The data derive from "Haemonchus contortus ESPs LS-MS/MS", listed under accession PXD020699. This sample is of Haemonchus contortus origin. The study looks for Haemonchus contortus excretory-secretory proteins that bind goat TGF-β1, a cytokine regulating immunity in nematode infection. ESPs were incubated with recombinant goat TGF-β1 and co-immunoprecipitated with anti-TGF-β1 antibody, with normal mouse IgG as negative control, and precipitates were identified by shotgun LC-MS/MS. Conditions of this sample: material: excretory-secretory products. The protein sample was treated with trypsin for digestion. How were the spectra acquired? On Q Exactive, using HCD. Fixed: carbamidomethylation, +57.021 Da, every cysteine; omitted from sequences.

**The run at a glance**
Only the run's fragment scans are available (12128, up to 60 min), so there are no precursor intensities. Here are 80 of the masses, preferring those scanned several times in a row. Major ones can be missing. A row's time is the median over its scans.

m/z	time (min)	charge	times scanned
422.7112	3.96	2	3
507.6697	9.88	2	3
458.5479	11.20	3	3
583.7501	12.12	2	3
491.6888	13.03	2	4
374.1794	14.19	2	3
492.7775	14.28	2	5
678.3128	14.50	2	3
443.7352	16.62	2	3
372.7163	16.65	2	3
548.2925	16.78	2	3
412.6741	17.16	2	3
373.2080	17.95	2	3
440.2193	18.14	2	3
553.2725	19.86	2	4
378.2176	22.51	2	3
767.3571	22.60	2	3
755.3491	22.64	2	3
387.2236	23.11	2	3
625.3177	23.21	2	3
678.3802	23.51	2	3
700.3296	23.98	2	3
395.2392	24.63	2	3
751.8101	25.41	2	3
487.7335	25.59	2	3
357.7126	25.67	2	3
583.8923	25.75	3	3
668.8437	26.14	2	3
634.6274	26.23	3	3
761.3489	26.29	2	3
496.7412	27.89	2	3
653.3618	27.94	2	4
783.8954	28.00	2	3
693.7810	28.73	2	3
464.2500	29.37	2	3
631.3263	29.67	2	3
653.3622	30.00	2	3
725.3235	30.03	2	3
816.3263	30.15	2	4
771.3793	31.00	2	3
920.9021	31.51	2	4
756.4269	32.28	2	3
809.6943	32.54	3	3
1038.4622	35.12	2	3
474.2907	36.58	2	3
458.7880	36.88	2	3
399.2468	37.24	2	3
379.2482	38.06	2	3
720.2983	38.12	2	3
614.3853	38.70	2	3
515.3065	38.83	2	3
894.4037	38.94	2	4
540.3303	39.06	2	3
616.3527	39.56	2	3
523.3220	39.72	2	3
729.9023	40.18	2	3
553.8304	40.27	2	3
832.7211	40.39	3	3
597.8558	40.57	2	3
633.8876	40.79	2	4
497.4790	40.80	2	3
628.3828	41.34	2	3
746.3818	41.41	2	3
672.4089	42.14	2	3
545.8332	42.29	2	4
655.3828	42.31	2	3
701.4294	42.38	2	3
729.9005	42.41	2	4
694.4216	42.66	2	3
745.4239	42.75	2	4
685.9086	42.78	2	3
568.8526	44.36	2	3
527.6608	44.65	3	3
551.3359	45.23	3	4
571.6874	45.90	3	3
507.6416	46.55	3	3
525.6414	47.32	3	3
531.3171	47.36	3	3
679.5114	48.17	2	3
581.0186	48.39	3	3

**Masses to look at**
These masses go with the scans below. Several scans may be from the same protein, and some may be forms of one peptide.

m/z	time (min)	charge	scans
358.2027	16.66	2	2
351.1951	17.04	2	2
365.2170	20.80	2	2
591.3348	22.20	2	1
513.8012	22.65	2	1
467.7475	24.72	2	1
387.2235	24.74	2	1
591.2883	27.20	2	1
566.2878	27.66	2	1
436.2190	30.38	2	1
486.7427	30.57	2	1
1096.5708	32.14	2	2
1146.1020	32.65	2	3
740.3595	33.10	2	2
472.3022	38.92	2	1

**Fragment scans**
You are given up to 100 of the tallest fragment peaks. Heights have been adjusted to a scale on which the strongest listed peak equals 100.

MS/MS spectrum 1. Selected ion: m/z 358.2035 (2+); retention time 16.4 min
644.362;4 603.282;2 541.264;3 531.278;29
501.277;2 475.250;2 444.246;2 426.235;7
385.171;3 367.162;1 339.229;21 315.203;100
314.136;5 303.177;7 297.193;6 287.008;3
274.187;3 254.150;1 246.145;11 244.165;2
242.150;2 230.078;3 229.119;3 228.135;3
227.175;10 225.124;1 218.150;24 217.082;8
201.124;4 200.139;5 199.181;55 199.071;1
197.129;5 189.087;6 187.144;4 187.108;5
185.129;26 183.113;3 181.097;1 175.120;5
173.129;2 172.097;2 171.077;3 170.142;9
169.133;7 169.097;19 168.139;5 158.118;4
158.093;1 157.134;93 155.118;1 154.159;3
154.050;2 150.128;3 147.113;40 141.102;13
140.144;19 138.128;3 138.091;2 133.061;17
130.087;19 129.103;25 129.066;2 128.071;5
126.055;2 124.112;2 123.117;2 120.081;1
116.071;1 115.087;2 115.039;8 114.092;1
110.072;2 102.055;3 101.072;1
Candidate: ALSEPAK, 0.99
From: Fatty-acid and retinol-binding protein 1 (A0A7I4YHU8)
Labelled peaks:
147.113,y1 +K
218.150,y2 +A
315.203,y3 +P
444.246,y4 +E
531.278,y5 +S
644.362,y6 +L
185.129,b2 +AL
129.103,y1-H2O
130.087,y1-NH3
200.139,y2-H2O
201.124,y2-NH3
297.193,y3-H2O
426.235,y4-H2O
254.150,b3-H2O
157.134,a2
244.165,a3
141.102,PA-CO internal
169.097,PA internal
189.087,SE-CO internal
199.071,SE-H2O internal
217.082,SE internal
314.136,SEP internal
385.171,SEPA internal
102.055,imm E

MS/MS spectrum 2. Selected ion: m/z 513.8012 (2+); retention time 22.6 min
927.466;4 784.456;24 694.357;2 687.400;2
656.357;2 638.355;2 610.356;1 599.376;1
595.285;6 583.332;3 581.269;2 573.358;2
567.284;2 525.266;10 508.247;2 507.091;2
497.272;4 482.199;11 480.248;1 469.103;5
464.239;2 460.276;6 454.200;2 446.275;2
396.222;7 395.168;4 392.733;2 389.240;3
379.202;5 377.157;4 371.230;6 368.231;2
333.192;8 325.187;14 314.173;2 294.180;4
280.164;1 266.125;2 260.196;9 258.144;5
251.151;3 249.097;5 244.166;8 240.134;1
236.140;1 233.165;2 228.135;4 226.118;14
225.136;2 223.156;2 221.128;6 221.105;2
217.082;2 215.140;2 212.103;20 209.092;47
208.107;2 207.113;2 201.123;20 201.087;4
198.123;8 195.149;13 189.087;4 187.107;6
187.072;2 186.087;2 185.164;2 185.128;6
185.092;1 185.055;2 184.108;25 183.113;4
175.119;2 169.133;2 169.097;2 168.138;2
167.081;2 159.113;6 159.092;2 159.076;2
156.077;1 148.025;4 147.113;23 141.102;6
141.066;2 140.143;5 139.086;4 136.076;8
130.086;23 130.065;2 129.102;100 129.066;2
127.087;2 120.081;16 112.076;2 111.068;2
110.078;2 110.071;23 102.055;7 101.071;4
Candidate: NKPNLAELK, 0.99
From: Fatty-acid and retinol-binding protein 1 (A0A7I4YHU8)
Labelled peaks:
147.113,y1 +K
260.196,y2 +L
389.240,y3 +E
460.276,y4 +A
573.358,y5 +L
687.400,y6 +N
784.456,y7 +P
392.733,y7++
638.355,b6
129.102,y1-H2O
130.086,y1-NH3
371.230,y3-H2O
225.136,b2-H2O
226.118,b2-NH3
102.055,imm E

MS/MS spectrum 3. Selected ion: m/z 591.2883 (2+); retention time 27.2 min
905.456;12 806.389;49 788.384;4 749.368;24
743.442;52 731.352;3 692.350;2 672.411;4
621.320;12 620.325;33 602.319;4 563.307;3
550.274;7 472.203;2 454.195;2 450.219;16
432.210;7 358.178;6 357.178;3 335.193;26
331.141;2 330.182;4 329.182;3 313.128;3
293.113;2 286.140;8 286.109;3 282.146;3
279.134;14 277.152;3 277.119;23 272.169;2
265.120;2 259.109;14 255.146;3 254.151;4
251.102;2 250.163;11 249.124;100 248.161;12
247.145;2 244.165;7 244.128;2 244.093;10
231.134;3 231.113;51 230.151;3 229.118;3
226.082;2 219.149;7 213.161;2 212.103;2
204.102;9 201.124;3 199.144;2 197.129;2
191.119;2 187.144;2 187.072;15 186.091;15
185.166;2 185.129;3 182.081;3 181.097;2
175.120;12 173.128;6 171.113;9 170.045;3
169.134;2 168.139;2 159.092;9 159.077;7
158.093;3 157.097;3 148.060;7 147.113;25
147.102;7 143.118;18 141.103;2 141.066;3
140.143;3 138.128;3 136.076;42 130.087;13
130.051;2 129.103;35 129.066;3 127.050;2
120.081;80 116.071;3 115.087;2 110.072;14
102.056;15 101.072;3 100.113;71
Candidate: EFVGEGLDSTK, 0.99
From: FABP domain-containing protein (A0A7I5EE33)
Labelled peaks:
147.113,y1 +K
248.161,y2 +T
335.193,y3 +S
450.219,y4 +D
563.307,y5 +L
620.325,y6 +G
749.368,y7 +E
806.389,y8 +G
905.456,y9 +V
277.119,b2 +EF
129.103,y1-H2O
130.087,y1-NH3
230.151,y2-H2O
231.134,y2-NH3
432.210,y4-H2O
602.319,y6-H2O
731.352,y7-H2O
788.384,y8-H2O
259.109,b2-H2O
358.178,b3-H2O
102.056,a1
249.124,a2
143.118,GL-CO internal
157.097,VG internal
159.077,GE-CO internal
171.113,GL internal
187.072,GE internal
201.124,LD-CO internal
219.149,FV-CO internal
226.082,GEG-H2O internal
229.118,LD internal
244.093,GEG internal
247.145,FV internal
286.140,VGE internal
357.178,GEGL internal
120.081,imm F

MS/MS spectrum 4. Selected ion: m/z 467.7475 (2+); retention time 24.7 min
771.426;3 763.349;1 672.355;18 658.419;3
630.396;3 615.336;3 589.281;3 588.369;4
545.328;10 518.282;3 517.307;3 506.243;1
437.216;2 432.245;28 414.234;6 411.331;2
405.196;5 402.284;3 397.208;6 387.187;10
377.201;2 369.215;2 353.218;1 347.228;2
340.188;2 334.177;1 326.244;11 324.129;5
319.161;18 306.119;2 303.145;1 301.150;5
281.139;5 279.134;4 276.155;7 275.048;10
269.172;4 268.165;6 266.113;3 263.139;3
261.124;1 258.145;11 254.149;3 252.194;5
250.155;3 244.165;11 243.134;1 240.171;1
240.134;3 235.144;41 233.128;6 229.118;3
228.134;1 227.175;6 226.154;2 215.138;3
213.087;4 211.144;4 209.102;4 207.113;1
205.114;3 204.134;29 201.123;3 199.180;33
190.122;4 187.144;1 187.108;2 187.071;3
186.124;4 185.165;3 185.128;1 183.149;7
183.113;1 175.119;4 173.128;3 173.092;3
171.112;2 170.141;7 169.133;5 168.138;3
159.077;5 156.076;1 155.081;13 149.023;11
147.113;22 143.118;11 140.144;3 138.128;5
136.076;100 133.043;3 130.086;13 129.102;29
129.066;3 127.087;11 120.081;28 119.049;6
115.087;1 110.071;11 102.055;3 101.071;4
Candidate: YVGPLEEK, 0.99
From: 15 kDa excretory/secretory protein (O18518)
Labelled peaks:
147.113,y1 +K
276.155,y2 +E
405.196,y3 +E
518.282,y4 +L
615.336,y5 +P
672.355,y6 +G
771.426,y7 +V
263.139,b2 +YV
129.102,y1-H2O
130.086,y1-NH3
258.145,y2-H2O
387.187,y3-H2O
235.144,a2
254.149,VGP internal
268.165,GPL internal
340.188,PLE internal
397.208,GPLE internal
102.055,imm E
136.076,imm Y

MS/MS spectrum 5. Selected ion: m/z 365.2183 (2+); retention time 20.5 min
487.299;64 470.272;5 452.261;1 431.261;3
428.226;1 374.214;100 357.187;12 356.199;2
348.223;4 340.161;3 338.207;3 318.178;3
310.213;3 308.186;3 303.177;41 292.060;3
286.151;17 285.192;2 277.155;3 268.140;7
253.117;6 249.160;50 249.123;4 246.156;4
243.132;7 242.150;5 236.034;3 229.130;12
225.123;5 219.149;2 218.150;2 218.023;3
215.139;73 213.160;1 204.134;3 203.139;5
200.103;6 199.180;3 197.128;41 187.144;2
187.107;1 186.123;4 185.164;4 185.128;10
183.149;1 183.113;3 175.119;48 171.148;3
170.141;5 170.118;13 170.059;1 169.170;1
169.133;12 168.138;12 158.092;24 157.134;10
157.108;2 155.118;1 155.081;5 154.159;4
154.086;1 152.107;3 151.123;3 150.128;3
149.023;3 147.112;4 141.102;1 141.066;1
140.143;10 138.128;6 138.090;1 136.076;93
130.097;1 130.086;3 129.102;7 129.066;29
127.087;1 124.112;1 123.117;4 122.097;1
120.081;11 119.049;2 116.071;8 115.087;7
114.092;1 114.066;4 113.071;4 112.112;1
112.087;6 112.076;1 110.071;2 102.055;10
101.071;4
Candidate: EIIAGAR, 0.90
From: Fatty-acid and retinol-binding protein 1 (A0A7I4YHU8)
Labelled peaks:
175.119,y1 +R
246.156,y2 +A
303.177,y3 +G
374.214,y4 +A
487.299,y5 +I
243.132,b2 +EI
157.108,y1-H2O
158.092,y1-NH3
229.130,y2-NH3
286.151,y3-NH3
357.187,y4-NH3
470.272,y5-NH3
225.123,b2-H2O
338.207,b3-H2O
102.055,a1
215.139,a2
101.071,AG-CO internal
129.066,AG internal
157.134,IA-CO internal
185.128,IA internal
200.103,AGA internal
242.150,IAG internal
112.087,imm R-NH3

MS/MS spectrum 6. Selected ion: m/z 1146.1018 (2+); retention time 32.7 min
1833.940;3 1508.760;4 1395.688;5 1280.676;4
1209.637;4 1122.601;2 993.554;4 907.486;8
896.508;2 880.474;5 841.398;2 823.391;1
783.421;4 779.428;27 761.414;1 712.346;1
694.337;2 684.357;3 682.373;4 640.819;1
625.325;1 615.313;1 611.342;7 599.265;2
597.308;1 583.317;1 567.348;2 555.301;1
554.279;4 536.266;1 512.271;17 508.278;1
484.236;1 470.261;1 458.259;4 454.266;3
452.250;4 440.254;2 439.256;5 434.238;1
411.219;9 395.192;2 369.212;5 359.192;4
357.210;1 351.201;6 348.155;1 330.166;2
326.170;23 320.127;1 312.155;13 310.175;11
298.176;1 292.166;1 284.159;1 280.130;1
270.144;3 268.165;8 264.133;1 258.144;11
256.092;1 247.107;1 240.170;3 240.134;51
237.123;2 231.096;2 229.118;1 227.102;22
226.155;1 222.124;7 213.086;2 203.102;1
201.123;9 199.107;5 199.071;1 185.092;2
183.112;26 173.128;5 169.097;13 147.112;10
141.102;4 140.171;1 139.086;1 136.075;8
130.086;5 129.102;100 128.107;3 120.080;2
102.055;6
Candidate: VTEKPEVIDASELTPAVTTYK, 0.99
From: Immunoglobulin G-binding protein G (spg, P06654, Streptococcus sp.), a common contaminant
Labelled peaks:
147.112,y1 +K
310.175,y2 +Y
411.219,y3 +T
512.271,y4 +T
611.342,y5 +V
682.373,y6 +A
779.428,y7 +P
880.474,y8 +T
993.554,y9 +L
1122.601,y10 +E
1209.637,y11 +S
1280.676,y12 +A
1395.688,y13 +D
1508.760,y14 +I
1833.940,y17 +PEV
201.123,b2 +VT
330.166,b3 +E
458.259,b4 +K
684.357,b6 +PE
783.421,b7 +V
896.508,b8 +I
129.102,y1-H2O
130.086,y1-NH3
292.166,y2-H2O
761.414,y7-H2O
183.112,b2-H2O
312.155,b3-H2O
440.254,b4-H2O
640.819,b12-H2O++
173.128,a2
268.165,PAV internal
270.144,TPA internal
326.170,PEV internal
359.192,TEK internal
369.212,TPAV internal
439.256,PEVI internal
454.266,KPEV internal
470.261,PAVTT internal
484.236,EKPE internal
554.279,PEVID internal
102.055,imm E
136.075,imm Y

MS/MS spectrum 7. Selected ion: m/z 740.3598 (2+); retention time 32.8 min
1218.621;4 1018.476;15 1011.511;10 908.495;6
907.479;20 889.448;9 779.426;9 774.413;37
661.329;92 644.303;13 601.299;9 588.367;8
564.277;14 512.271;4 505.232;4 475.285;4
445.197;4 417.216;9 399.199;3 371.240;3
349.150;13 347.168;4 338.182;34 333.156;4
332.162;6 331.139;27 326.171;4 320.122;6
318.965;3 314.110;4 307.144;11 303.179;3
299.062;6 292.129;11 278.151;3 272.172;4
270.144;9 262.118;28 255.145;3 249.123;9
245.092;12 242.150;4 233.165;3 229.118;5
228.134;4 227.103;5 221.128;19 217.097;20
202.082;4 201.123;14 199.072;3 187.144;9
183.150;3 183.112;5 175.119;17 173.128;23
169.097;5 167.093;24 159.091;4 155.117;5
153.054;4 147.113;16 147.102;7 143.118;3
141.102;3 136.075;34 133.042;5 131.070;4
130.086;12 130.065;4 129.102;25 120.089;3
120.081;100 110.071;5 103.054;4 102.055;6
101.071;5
Candidate: FNSLEDIPPEYR, 0.99
From: Fatty-acid and retinol-binding protein 1 (A0A7I4YHU8)
Labelled peaks:
175.119,y1 +R
338.182,y2 +Y
564.277,y4 +PE
661.329,y5 +P
774.413,y6 +I
889.448,y7 +D
1018.476,y8 +E
262.118,b2 +FN
349.150,b3 +S
644.303,y5-NH3
245.092,b2-NH3
331.139,b3-H2O
173.128,SL-CO internal
183.112,SL-H2O internal
201.123,SL internal
202.082,NS internal
227.103,PE internal
229.118,DI internal
326.171,DIP internal
102.055,imm E
120.081,imm F
136.075,imm Y

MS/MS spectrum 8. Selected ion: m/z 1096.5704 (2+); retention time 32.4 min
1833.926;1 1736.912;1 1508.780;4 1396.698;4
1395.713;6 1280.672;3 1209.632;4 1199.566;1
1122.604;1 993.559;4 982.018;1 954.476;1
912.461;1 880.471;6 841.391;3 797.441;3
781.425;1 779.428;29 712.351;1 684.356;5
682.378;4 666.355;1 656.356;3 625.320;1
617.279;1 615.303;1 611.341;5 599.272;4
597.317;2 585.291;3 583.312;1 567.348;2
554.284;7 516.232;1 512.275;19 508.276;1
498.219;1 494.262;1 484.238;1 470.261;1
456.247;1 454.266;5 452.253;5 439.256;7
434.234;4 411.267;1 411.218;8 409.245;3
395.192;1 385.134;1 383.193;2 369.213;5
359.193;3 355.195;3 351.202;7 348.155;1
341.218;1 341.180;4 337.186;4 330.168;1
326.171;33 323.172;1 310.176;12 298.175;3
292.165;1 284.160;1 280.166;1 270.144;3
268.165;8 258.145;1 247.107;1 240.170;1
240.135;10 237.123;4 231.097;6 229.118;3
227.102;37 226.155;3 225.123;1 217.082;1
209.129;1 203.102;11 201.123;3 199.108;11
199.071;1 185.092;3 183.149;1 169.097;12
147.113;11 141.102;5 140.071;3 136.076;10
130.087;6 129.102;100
Against scan 6, this peptide measures about 99.06 Da lighter. The peaks in common include that scan's y8, y9, y10, y11, y12, y13, y14 and y17. Moved by the same mass: that scan's b3 to 231.097 (b2 here), b4 to 359.193 (b3 here), b6 to 585.291 (b5 here), b7 to 684.356 (b6 here), b8 to 797.441 (b7 here).
Candidate: TEKPEVIDASELTPAVTTYK, 0.99
From: Immunoglobulin G-binding protein G (spg, P06654, Streptococcus sp.), a common contaminant
Labelled peaks:
147.113,y1 +K
310.176,y2 +Y
411.218,y3 +T
512.275,y4 +T
611.341,y5 +V
682.378,y6 +A
779.428,y7 +P
880.471,y8 +T
993.559,y9 +L
1122.604,y10 +E
1209.632,y11 +S
1280.672,y12 +A
1395.713,y13 +D
1508.780,y14 +I
1736.912,y16 +EV
1833.926,y17 +P
231.097,b2 +TE
359.193,b3 +K
456.247,b4 +P
585.291,b5 +E
684.356,b6 +V
797.441,b7 +I
912.461,b8 +D
1199.566,b11 +ASE
129.102,y1-H2O
130.087,y1-NH3
292.165,y2-H2O
494.262,y4-H2O
341.180,b3-H2O
666.355,b6-H2O
1396.698,b13-NH3
203.102,a2
268.165,PAV internal
270.144,TPA internal
326.171,PEV internal
330.168,SEL internal
337.186,EKP-H2O internal
355.195,EKP internal
369.213,TPAV internal
439.256,PEVI internal
454.266,KPEV internal
470.261,PAVTT internal
484.238,EKPE internal
554.284,PEVID internal
625.320,PEVIDA internal
136.076,imm Y

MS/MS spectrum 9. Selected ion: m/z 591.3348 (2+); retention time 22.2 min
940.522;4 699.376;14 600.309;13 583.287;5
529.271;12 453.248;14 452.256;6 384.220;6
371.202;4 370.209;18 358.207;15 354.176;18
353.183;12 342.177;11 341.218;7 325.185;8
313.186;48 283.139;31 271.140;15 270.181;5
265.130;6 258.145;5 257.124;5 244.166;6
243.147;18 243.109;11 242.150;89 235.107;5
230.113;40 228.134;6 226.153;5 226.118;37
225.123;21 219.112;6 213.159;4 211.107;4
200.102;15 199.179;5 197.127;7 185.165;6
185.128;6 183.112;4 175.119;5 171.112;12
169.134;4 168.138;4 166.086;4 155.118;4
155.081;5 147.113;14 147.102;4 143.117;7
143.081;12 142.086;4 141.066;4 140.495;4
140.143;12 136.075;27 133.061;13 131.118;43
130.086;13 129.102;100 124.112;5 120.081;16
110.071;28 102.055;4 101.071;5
Candidate: IQAAVVAGNKPN, 0.99
From: Fatty-acid and retinol-binding protein 1 (A0A7I4YHU8)
Labelled peaks:
133.061,y1 +N
230.113,y2 +P
358.207,y3 +K
529.271,y5 +GN
600.309,y6 +A
699.376,y7 +V
940.522,y10 +AAV
242.150,b2 +IQ
313.186,b3 +A
384.220,b4 +A
583.287,y6-NH3
225.123,b2-NH3
228.134,VAG internal
243.109,AGN internal
270.181,AVV internal
271.140,QAA internal
341.218,AAVV internal
342.177,VAGN internal
370.209,QAAV internal
371.202,AGNK internal
101.071,imm Q

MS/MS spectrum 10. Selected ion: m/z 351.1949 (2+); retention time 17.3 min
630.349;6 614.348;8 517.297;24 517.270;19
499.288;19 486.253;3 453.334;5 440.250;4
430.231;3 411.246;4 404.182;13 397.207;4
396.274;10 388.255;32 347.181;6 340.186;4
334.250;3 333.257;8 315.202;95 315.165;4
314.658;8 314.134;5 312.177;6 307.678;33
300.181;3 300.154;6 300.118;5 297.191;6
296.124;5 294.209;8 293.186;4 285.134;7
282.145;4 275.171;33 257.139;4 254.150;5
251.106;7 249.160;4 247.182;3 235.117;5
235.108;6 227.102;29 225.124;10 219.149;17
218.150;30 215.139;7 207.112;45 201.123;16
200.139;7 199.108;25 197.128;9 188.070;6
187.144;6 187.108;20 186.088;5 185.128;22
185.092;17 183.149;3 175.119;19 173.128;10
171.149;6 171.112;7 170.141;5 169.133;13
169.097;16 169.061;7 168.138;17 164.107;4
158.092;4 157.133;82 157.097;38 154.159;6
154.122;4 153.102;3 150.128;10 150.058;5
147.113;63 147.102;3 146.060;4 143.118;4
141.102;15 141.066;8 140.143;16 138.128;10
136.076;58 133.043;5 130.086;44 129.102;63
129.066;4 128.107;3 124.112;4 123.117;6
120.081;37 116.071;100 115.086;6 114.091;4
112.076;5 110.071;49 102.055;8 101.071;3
Candidate: SPELGAK, 0.99
From: Fatty-acid and retinol-binding protein 1 (A0A7I4YHU8)
Labelled peaks:
147.113,y1 +K
218.150,y2 +A
275.171,y3 +G
388.255,y4 +L
517.297,y5 +E
614.348,y6 +P
307.678,y6++
185.092,b2 +SP
314.134,b3 +E
129.102,y1-H2O
130.086,y1-NH3
200.139,y2-H2O
201.123,y2-NH3
499.288,y5-H2O
296.124,b3-H2O
157.097,a2
282.145,ELG-H2O internal
300.154,ELG internal
340.186,PEL internal
397.207,PELG internal
102.055,imm E

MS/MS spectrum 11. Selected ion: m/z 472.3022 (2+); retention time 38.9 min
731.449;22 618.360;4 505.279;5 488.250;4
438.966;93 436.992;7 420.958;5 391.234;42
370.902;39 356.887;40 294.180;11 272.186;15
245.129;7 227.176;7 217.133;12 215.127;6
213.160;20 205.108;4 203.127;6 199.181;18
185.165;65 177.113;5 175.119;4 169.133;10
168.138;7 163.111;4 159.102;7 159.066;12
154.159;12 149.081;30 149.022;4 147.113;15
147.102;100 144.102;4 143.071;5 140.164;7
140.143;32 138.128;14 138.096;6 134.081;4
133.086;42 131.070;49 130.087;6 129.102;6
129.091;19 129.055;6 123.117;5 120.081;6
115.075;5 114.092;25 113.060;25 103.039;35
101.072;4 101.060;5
Candidate: LVLLNPFK, 0.99
From: 15 kDa excretory/secretory protein (O18518)
Labelled peaks:
147.113,y1 +K
294.180,y2 +F
391.234,y3 +P
505.279,y4 +N
618.360,y5 +L
731.449,y6 +L
213.160,b2 +LV
129.102,y1-H2O
130.087,y1-NH3
488.250,y4-NH3
185.165,a2
120.081,imm F

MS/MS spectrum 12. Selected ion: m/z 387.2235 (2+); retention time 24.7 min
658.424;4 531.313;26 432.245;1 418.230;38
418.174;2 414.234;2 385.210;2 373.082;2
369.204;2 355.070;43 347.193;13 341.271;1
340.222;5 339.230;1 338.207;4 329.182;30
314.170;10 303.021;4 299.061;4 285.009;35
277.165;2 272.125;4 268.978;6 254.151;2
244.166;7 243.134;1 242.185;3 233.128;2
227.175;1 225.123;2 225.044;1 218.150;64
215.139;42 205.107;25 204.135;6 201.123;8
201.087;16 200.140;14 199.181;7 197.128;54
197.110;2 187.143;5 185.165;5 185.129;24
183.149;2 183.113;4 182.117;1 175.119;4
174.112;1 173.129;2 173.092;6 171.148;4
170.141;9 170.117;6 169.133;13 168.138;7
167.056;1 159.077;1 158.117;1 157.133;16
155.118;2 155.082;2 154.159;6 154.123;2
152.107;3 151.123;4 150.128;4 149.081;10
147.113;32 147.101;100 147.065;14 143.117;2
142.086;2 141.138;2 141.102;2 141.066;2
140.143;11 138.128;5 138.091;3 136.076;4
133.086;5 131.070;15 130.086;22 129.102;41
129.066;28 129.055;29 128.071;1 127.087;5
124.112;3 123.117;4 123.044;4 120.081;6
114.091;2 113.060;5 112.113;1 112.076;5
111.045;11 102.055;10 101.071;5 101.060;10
Candidate: EILAEAK, 0.85; or other, 0.15
From: Immunoglobulin G-binding protein A (spa, P38507, Staphylococcus aureus), a common contaminant
Labelled peaks:
147.113,y1 +K
218.150,y2 +A
347.193,y3 +E
418.230,y4 +A
531.313,y5 +L
243.134,b2 +EI
129.102,y1-H2O
130.086,y1-NH3
200.140,y2-H2O
201.123,y2-NH3
329.182,y3-H2O
225.123,b2-H2O
338.207,b3-H2O
102.055,a1
215.139,a2
272.125,AEA internal
314.170,LAE internal
385.210,LAEA internal

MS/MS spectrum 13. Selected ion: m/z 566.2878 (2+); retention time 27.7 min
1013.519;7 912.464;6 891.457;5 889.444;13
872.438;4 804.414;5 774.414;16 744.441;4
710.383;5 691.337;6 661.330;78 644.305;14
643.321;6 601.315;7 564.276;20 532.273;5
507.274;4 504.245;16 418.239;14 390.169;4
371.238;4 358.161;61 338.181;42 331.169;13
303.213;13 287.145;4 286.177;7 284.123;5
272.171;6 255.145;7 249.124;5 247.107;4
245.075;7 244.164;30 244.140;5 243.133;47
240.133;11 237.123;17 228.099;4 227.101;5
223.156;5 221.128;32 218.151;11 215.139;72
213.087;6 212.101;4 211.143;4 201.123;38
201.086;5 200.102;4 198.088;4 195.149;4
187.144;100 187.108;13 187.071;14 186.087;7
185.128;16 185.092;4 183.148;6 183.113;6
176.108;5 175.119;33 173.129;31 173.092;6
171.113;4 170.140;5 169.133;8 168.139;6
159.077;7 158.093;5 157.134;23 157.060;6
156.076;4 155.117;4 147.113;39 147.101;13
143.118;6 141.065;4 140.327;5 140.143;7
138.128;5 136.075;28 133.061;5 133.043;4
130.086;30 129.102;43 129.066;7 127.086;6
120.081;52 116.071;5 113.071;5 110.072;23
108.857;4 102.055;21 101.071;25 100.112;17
Relative to scan 7, the neutral mass is about 348.14 Da lighter. The peaks in common include that scan's y1, y2, y4, y5, y6 and y7.
Candidate: LEDIPPEYR, 0.99
From: Fatty-acid and retinol-binding protein 1 (A0A7I4YHU8)
Labelled peaks:
175.119,y1 +R
338.181,y2 +Y
564.276,y4 +PE
661.330,y5 +P
331.169,y5++
774.414,y6 +I
889.444,y7 +D
243.133,b2 +LE
358.161,b3 +D
158.093,y1-NH3
643.321,y5-H2O
644.305,y5-NH3
215.139,a2
102.055,imm E
136.075,imm Y

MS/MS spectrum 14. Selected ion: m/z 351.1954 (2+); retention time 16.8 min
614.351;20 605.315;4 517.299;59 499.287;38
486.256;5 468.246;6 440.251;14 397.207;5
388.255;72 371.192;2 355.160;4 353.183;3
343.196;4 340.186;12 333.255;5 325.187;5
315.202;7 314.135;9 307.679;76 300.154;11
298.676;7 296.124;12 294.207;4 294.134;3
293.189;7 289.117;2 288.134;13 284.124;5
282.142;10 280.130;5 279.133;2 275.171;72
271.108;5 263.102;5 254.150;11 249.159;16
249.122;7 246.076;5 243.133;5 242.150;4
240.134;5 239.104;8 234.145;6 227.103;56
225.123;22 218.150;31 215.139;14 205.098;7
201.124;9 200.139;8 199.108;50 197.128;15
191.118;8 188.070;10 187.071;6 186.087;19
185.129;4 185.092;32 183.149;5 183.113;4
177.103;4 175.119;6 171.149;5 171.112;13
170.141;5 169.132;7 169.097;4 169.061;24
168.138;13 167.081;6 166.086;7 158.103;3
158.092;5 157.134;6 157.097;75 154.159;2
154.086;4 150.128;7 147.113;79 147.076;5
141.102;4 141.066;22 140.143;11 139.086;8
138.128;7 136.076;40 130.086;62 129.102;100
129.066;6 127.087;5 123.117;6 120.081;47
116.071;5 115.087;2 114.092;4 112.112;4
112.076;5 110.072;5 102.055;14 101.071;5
The same precursor as scan 10. The peaks in common include that scan's b3, y1, y2, y3, y4, y5, y6 and y6++.
Candidate: SPELGAK, 0.99
From: Fatty-acid and retinol-binding protein 1 (A0A7I4YHU8)
Labelled peaks:
147.113,y1 +K
218.150,y2 +A
275.171,y3 +G
388.255,y4 +L
517.299,y5 +E
614.351,y6 +P
307.679,y6++
185.092,b2 +SP
314.135,b3 +E
129.102,y1-H2O
130.086,y1-NH3
200.139,y2-H2O
201.124,y2-NH3
499.287,y5-H2O
298.676,y6-H2O++
167.081,b2-H2O
296.124,b3-H2O
157.097,a2
101.071,GA-CO internal
129.066,GA internal
171.112,LG internal
199.108,PE-CO internal
215.139,EL-CO internal
225.123,EL-H2O internal
227.103,PE internal
242.150,LGA internal
243.133,EL internal
282.142,ELG-H2O internal
300.154,ELG internal
340.186,PEL internal
371.192,ELGA internal
397.207,PELG internal
468.246,PELGA internal
102.055,imm E
158.103,a2 isotope

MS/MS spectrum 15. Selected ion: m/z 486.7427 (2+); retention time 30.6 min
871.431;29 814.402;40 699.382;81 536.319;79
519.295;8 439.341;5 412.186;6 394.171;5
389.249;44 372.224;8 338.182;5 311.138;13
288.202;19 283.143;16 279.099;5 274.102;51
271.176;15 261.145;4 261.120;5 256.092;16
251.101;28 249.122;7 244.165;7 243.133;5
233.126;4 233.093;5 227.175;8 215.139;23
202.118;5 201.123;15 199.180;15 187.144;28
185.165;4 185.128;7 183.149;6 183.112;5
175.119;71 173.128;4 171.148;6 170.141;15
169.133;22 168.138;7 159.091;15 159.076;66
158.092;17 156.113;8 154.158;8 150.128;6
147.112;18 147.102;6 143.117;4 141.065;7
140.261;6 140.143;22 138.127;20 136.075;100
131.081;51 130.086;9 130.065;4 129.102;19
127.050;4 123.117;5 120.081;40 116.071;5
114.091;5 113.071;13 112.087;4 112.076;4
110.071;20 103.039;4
Candidate: TGDYFTIR, 0.99
From: 15 kDa excretory/secretory protein (O18518)
Labelled peaks:
175.119,y1 +R
288.202,y2 +I
389.249,y3 +T
536.319,y4 +F
699.382,y5 +Y
814.402,y6 +D
871.431,y7 +G
159.076,b2 +TG
274.102,b3 +D
158.092,y1-NH3
271.176,y2-NH3
372.224,y3-NH3
519.295,y4-NH3
141.065,b2-H2O
256.092,b3-H2O
131.081,a2
187.144,TI-CO internal
215.139,TI internal
249.122,FT internal
251.101,DY-CO internal
279.099,DY internal
283.143,YF-CO internal
311.138,YF internal
412.186,YFT internal
112.087,imm R-NH3
120.081,imm F
136.075,imm Y

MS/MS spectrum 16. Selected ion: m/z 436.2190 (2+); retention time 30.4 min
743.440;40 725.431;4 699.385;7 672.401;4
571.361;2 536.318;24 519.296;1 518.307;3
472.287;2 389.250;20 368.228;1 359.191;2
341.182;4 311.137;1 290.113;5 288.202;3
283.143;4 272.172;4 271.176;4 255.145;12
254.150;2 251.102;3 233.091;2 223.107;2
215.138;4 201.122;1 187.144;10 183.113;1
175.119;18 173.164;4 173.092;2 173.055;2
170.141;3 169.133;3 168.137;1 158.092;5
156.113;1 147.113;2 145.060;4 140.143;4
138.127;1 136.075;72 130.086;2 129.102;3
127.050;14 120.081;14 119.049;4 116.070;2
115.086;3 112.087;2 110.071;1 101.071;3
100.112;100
Compared with scan 15, the neutral mass is about 101.05 Da lighter. Shared peaks include that scan's y1, y2, y3, y4 and y5. Moved by the same mass: scan 15's b3 to 173.055 (b2 here).
Candidate: GDYFTIR, 0.99
From: 15 kDa excretory/secretory protein (O18518)
Labelled peaks:
175.119,y1 +R
288.202,y2 +I
389.250,y3 +T
536.318,y4 +F
699.385,y5 +Y
173.055,b2 +GD
158.092,y1-NH3
271.176,y2-NH3
518.307,y4-H2O
519.296,y4-NH3
145.060,a2
187.144,TI-CO internal
215.138,TI internal
283.143,YF-CO internal
311.137,YF internal
112.087,imm R-NH3
120.081,imm F
136.075,imm Y

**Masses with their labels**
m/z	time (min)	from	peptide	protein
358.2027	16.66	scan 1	ALSEPAK	Fatty-acid and retinol-binding protein 1 (A0A7I4YHU8)
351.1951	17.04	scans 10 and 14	SPELGAK	Fatty-acid and retinol-binding protein 1 (A0A7I4YHU8)
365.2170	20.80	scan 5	EIIAGAR	Fatty-acid and retinol-binding protein 1 (A0A7I4YHU8)
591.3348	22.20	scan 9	IQAAVVAGNKPN	Fatty-acid and retinol-binding protein 1 (A0A7I4YHU8)
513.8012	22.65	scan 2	NKPNLAELK	Fatty-acid and retinol-binding protein 1 (A0A7I4YHU8)
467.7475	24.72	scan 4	YVGPLEEK	15 kDa excretory/secretory protein (O18518)
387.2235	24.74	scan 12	EILAEAK	spa of Staphylococcus aureus, a contaminant
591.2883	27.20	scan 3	EFVGEGLDSTK	FABP domain-containing protein (A0A7I5EE33)
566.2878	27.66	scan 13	LEDIPPEYR	Fatty-acid and retinol-binding protein 1 (A0A7I4YHU8)
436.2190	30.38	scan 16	GDYFTIR	15 kDa excretory/secretory protein (O18518)
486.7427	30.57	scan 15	TGDYFTIR	15 kDa excretory/secretory protein (O18518)
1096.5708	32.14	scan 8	TEKPEVIDASELTPAVTTYK	spg of Streptococcus sp., a contaminant
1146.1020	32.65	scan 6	VTEKPEVIDASELTPAVTTYK	spg of Streptococcus sp., a contaminant
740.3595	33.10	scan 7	FNSLEDIPPEYR	Fatty-acid and retinol-binding protein 1 (A0A7I4YHU8)
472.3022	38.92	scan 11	LVLLNPFK	15 kDa excretory/secretory protein (O18518)

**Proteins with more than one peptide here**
- Scans 1, 2, 5, 7, 9, 10, 13 and 14: 7 peptides of Fatty-acid and retinol-binding protein 1 (A0A7I4YHU8). These scans cover residues 20-31, 77-83, 108-114, 116-132 and 144-150 of its 180 residues.
- Scans 4, 11, 15 and 16: 4 peptides of 15 kDa excretory/secretory protein (O18518). These scans cover residues 73-80, 89-96 and 99-106 of its 148 residues.
- Scans 6 and 8: 2 peptides of Immunoglobulin G-binding protein G (spg, P06654, Streptococcus sp.), a common contaminant. These scans cover residues 280-300 of its 448 residues.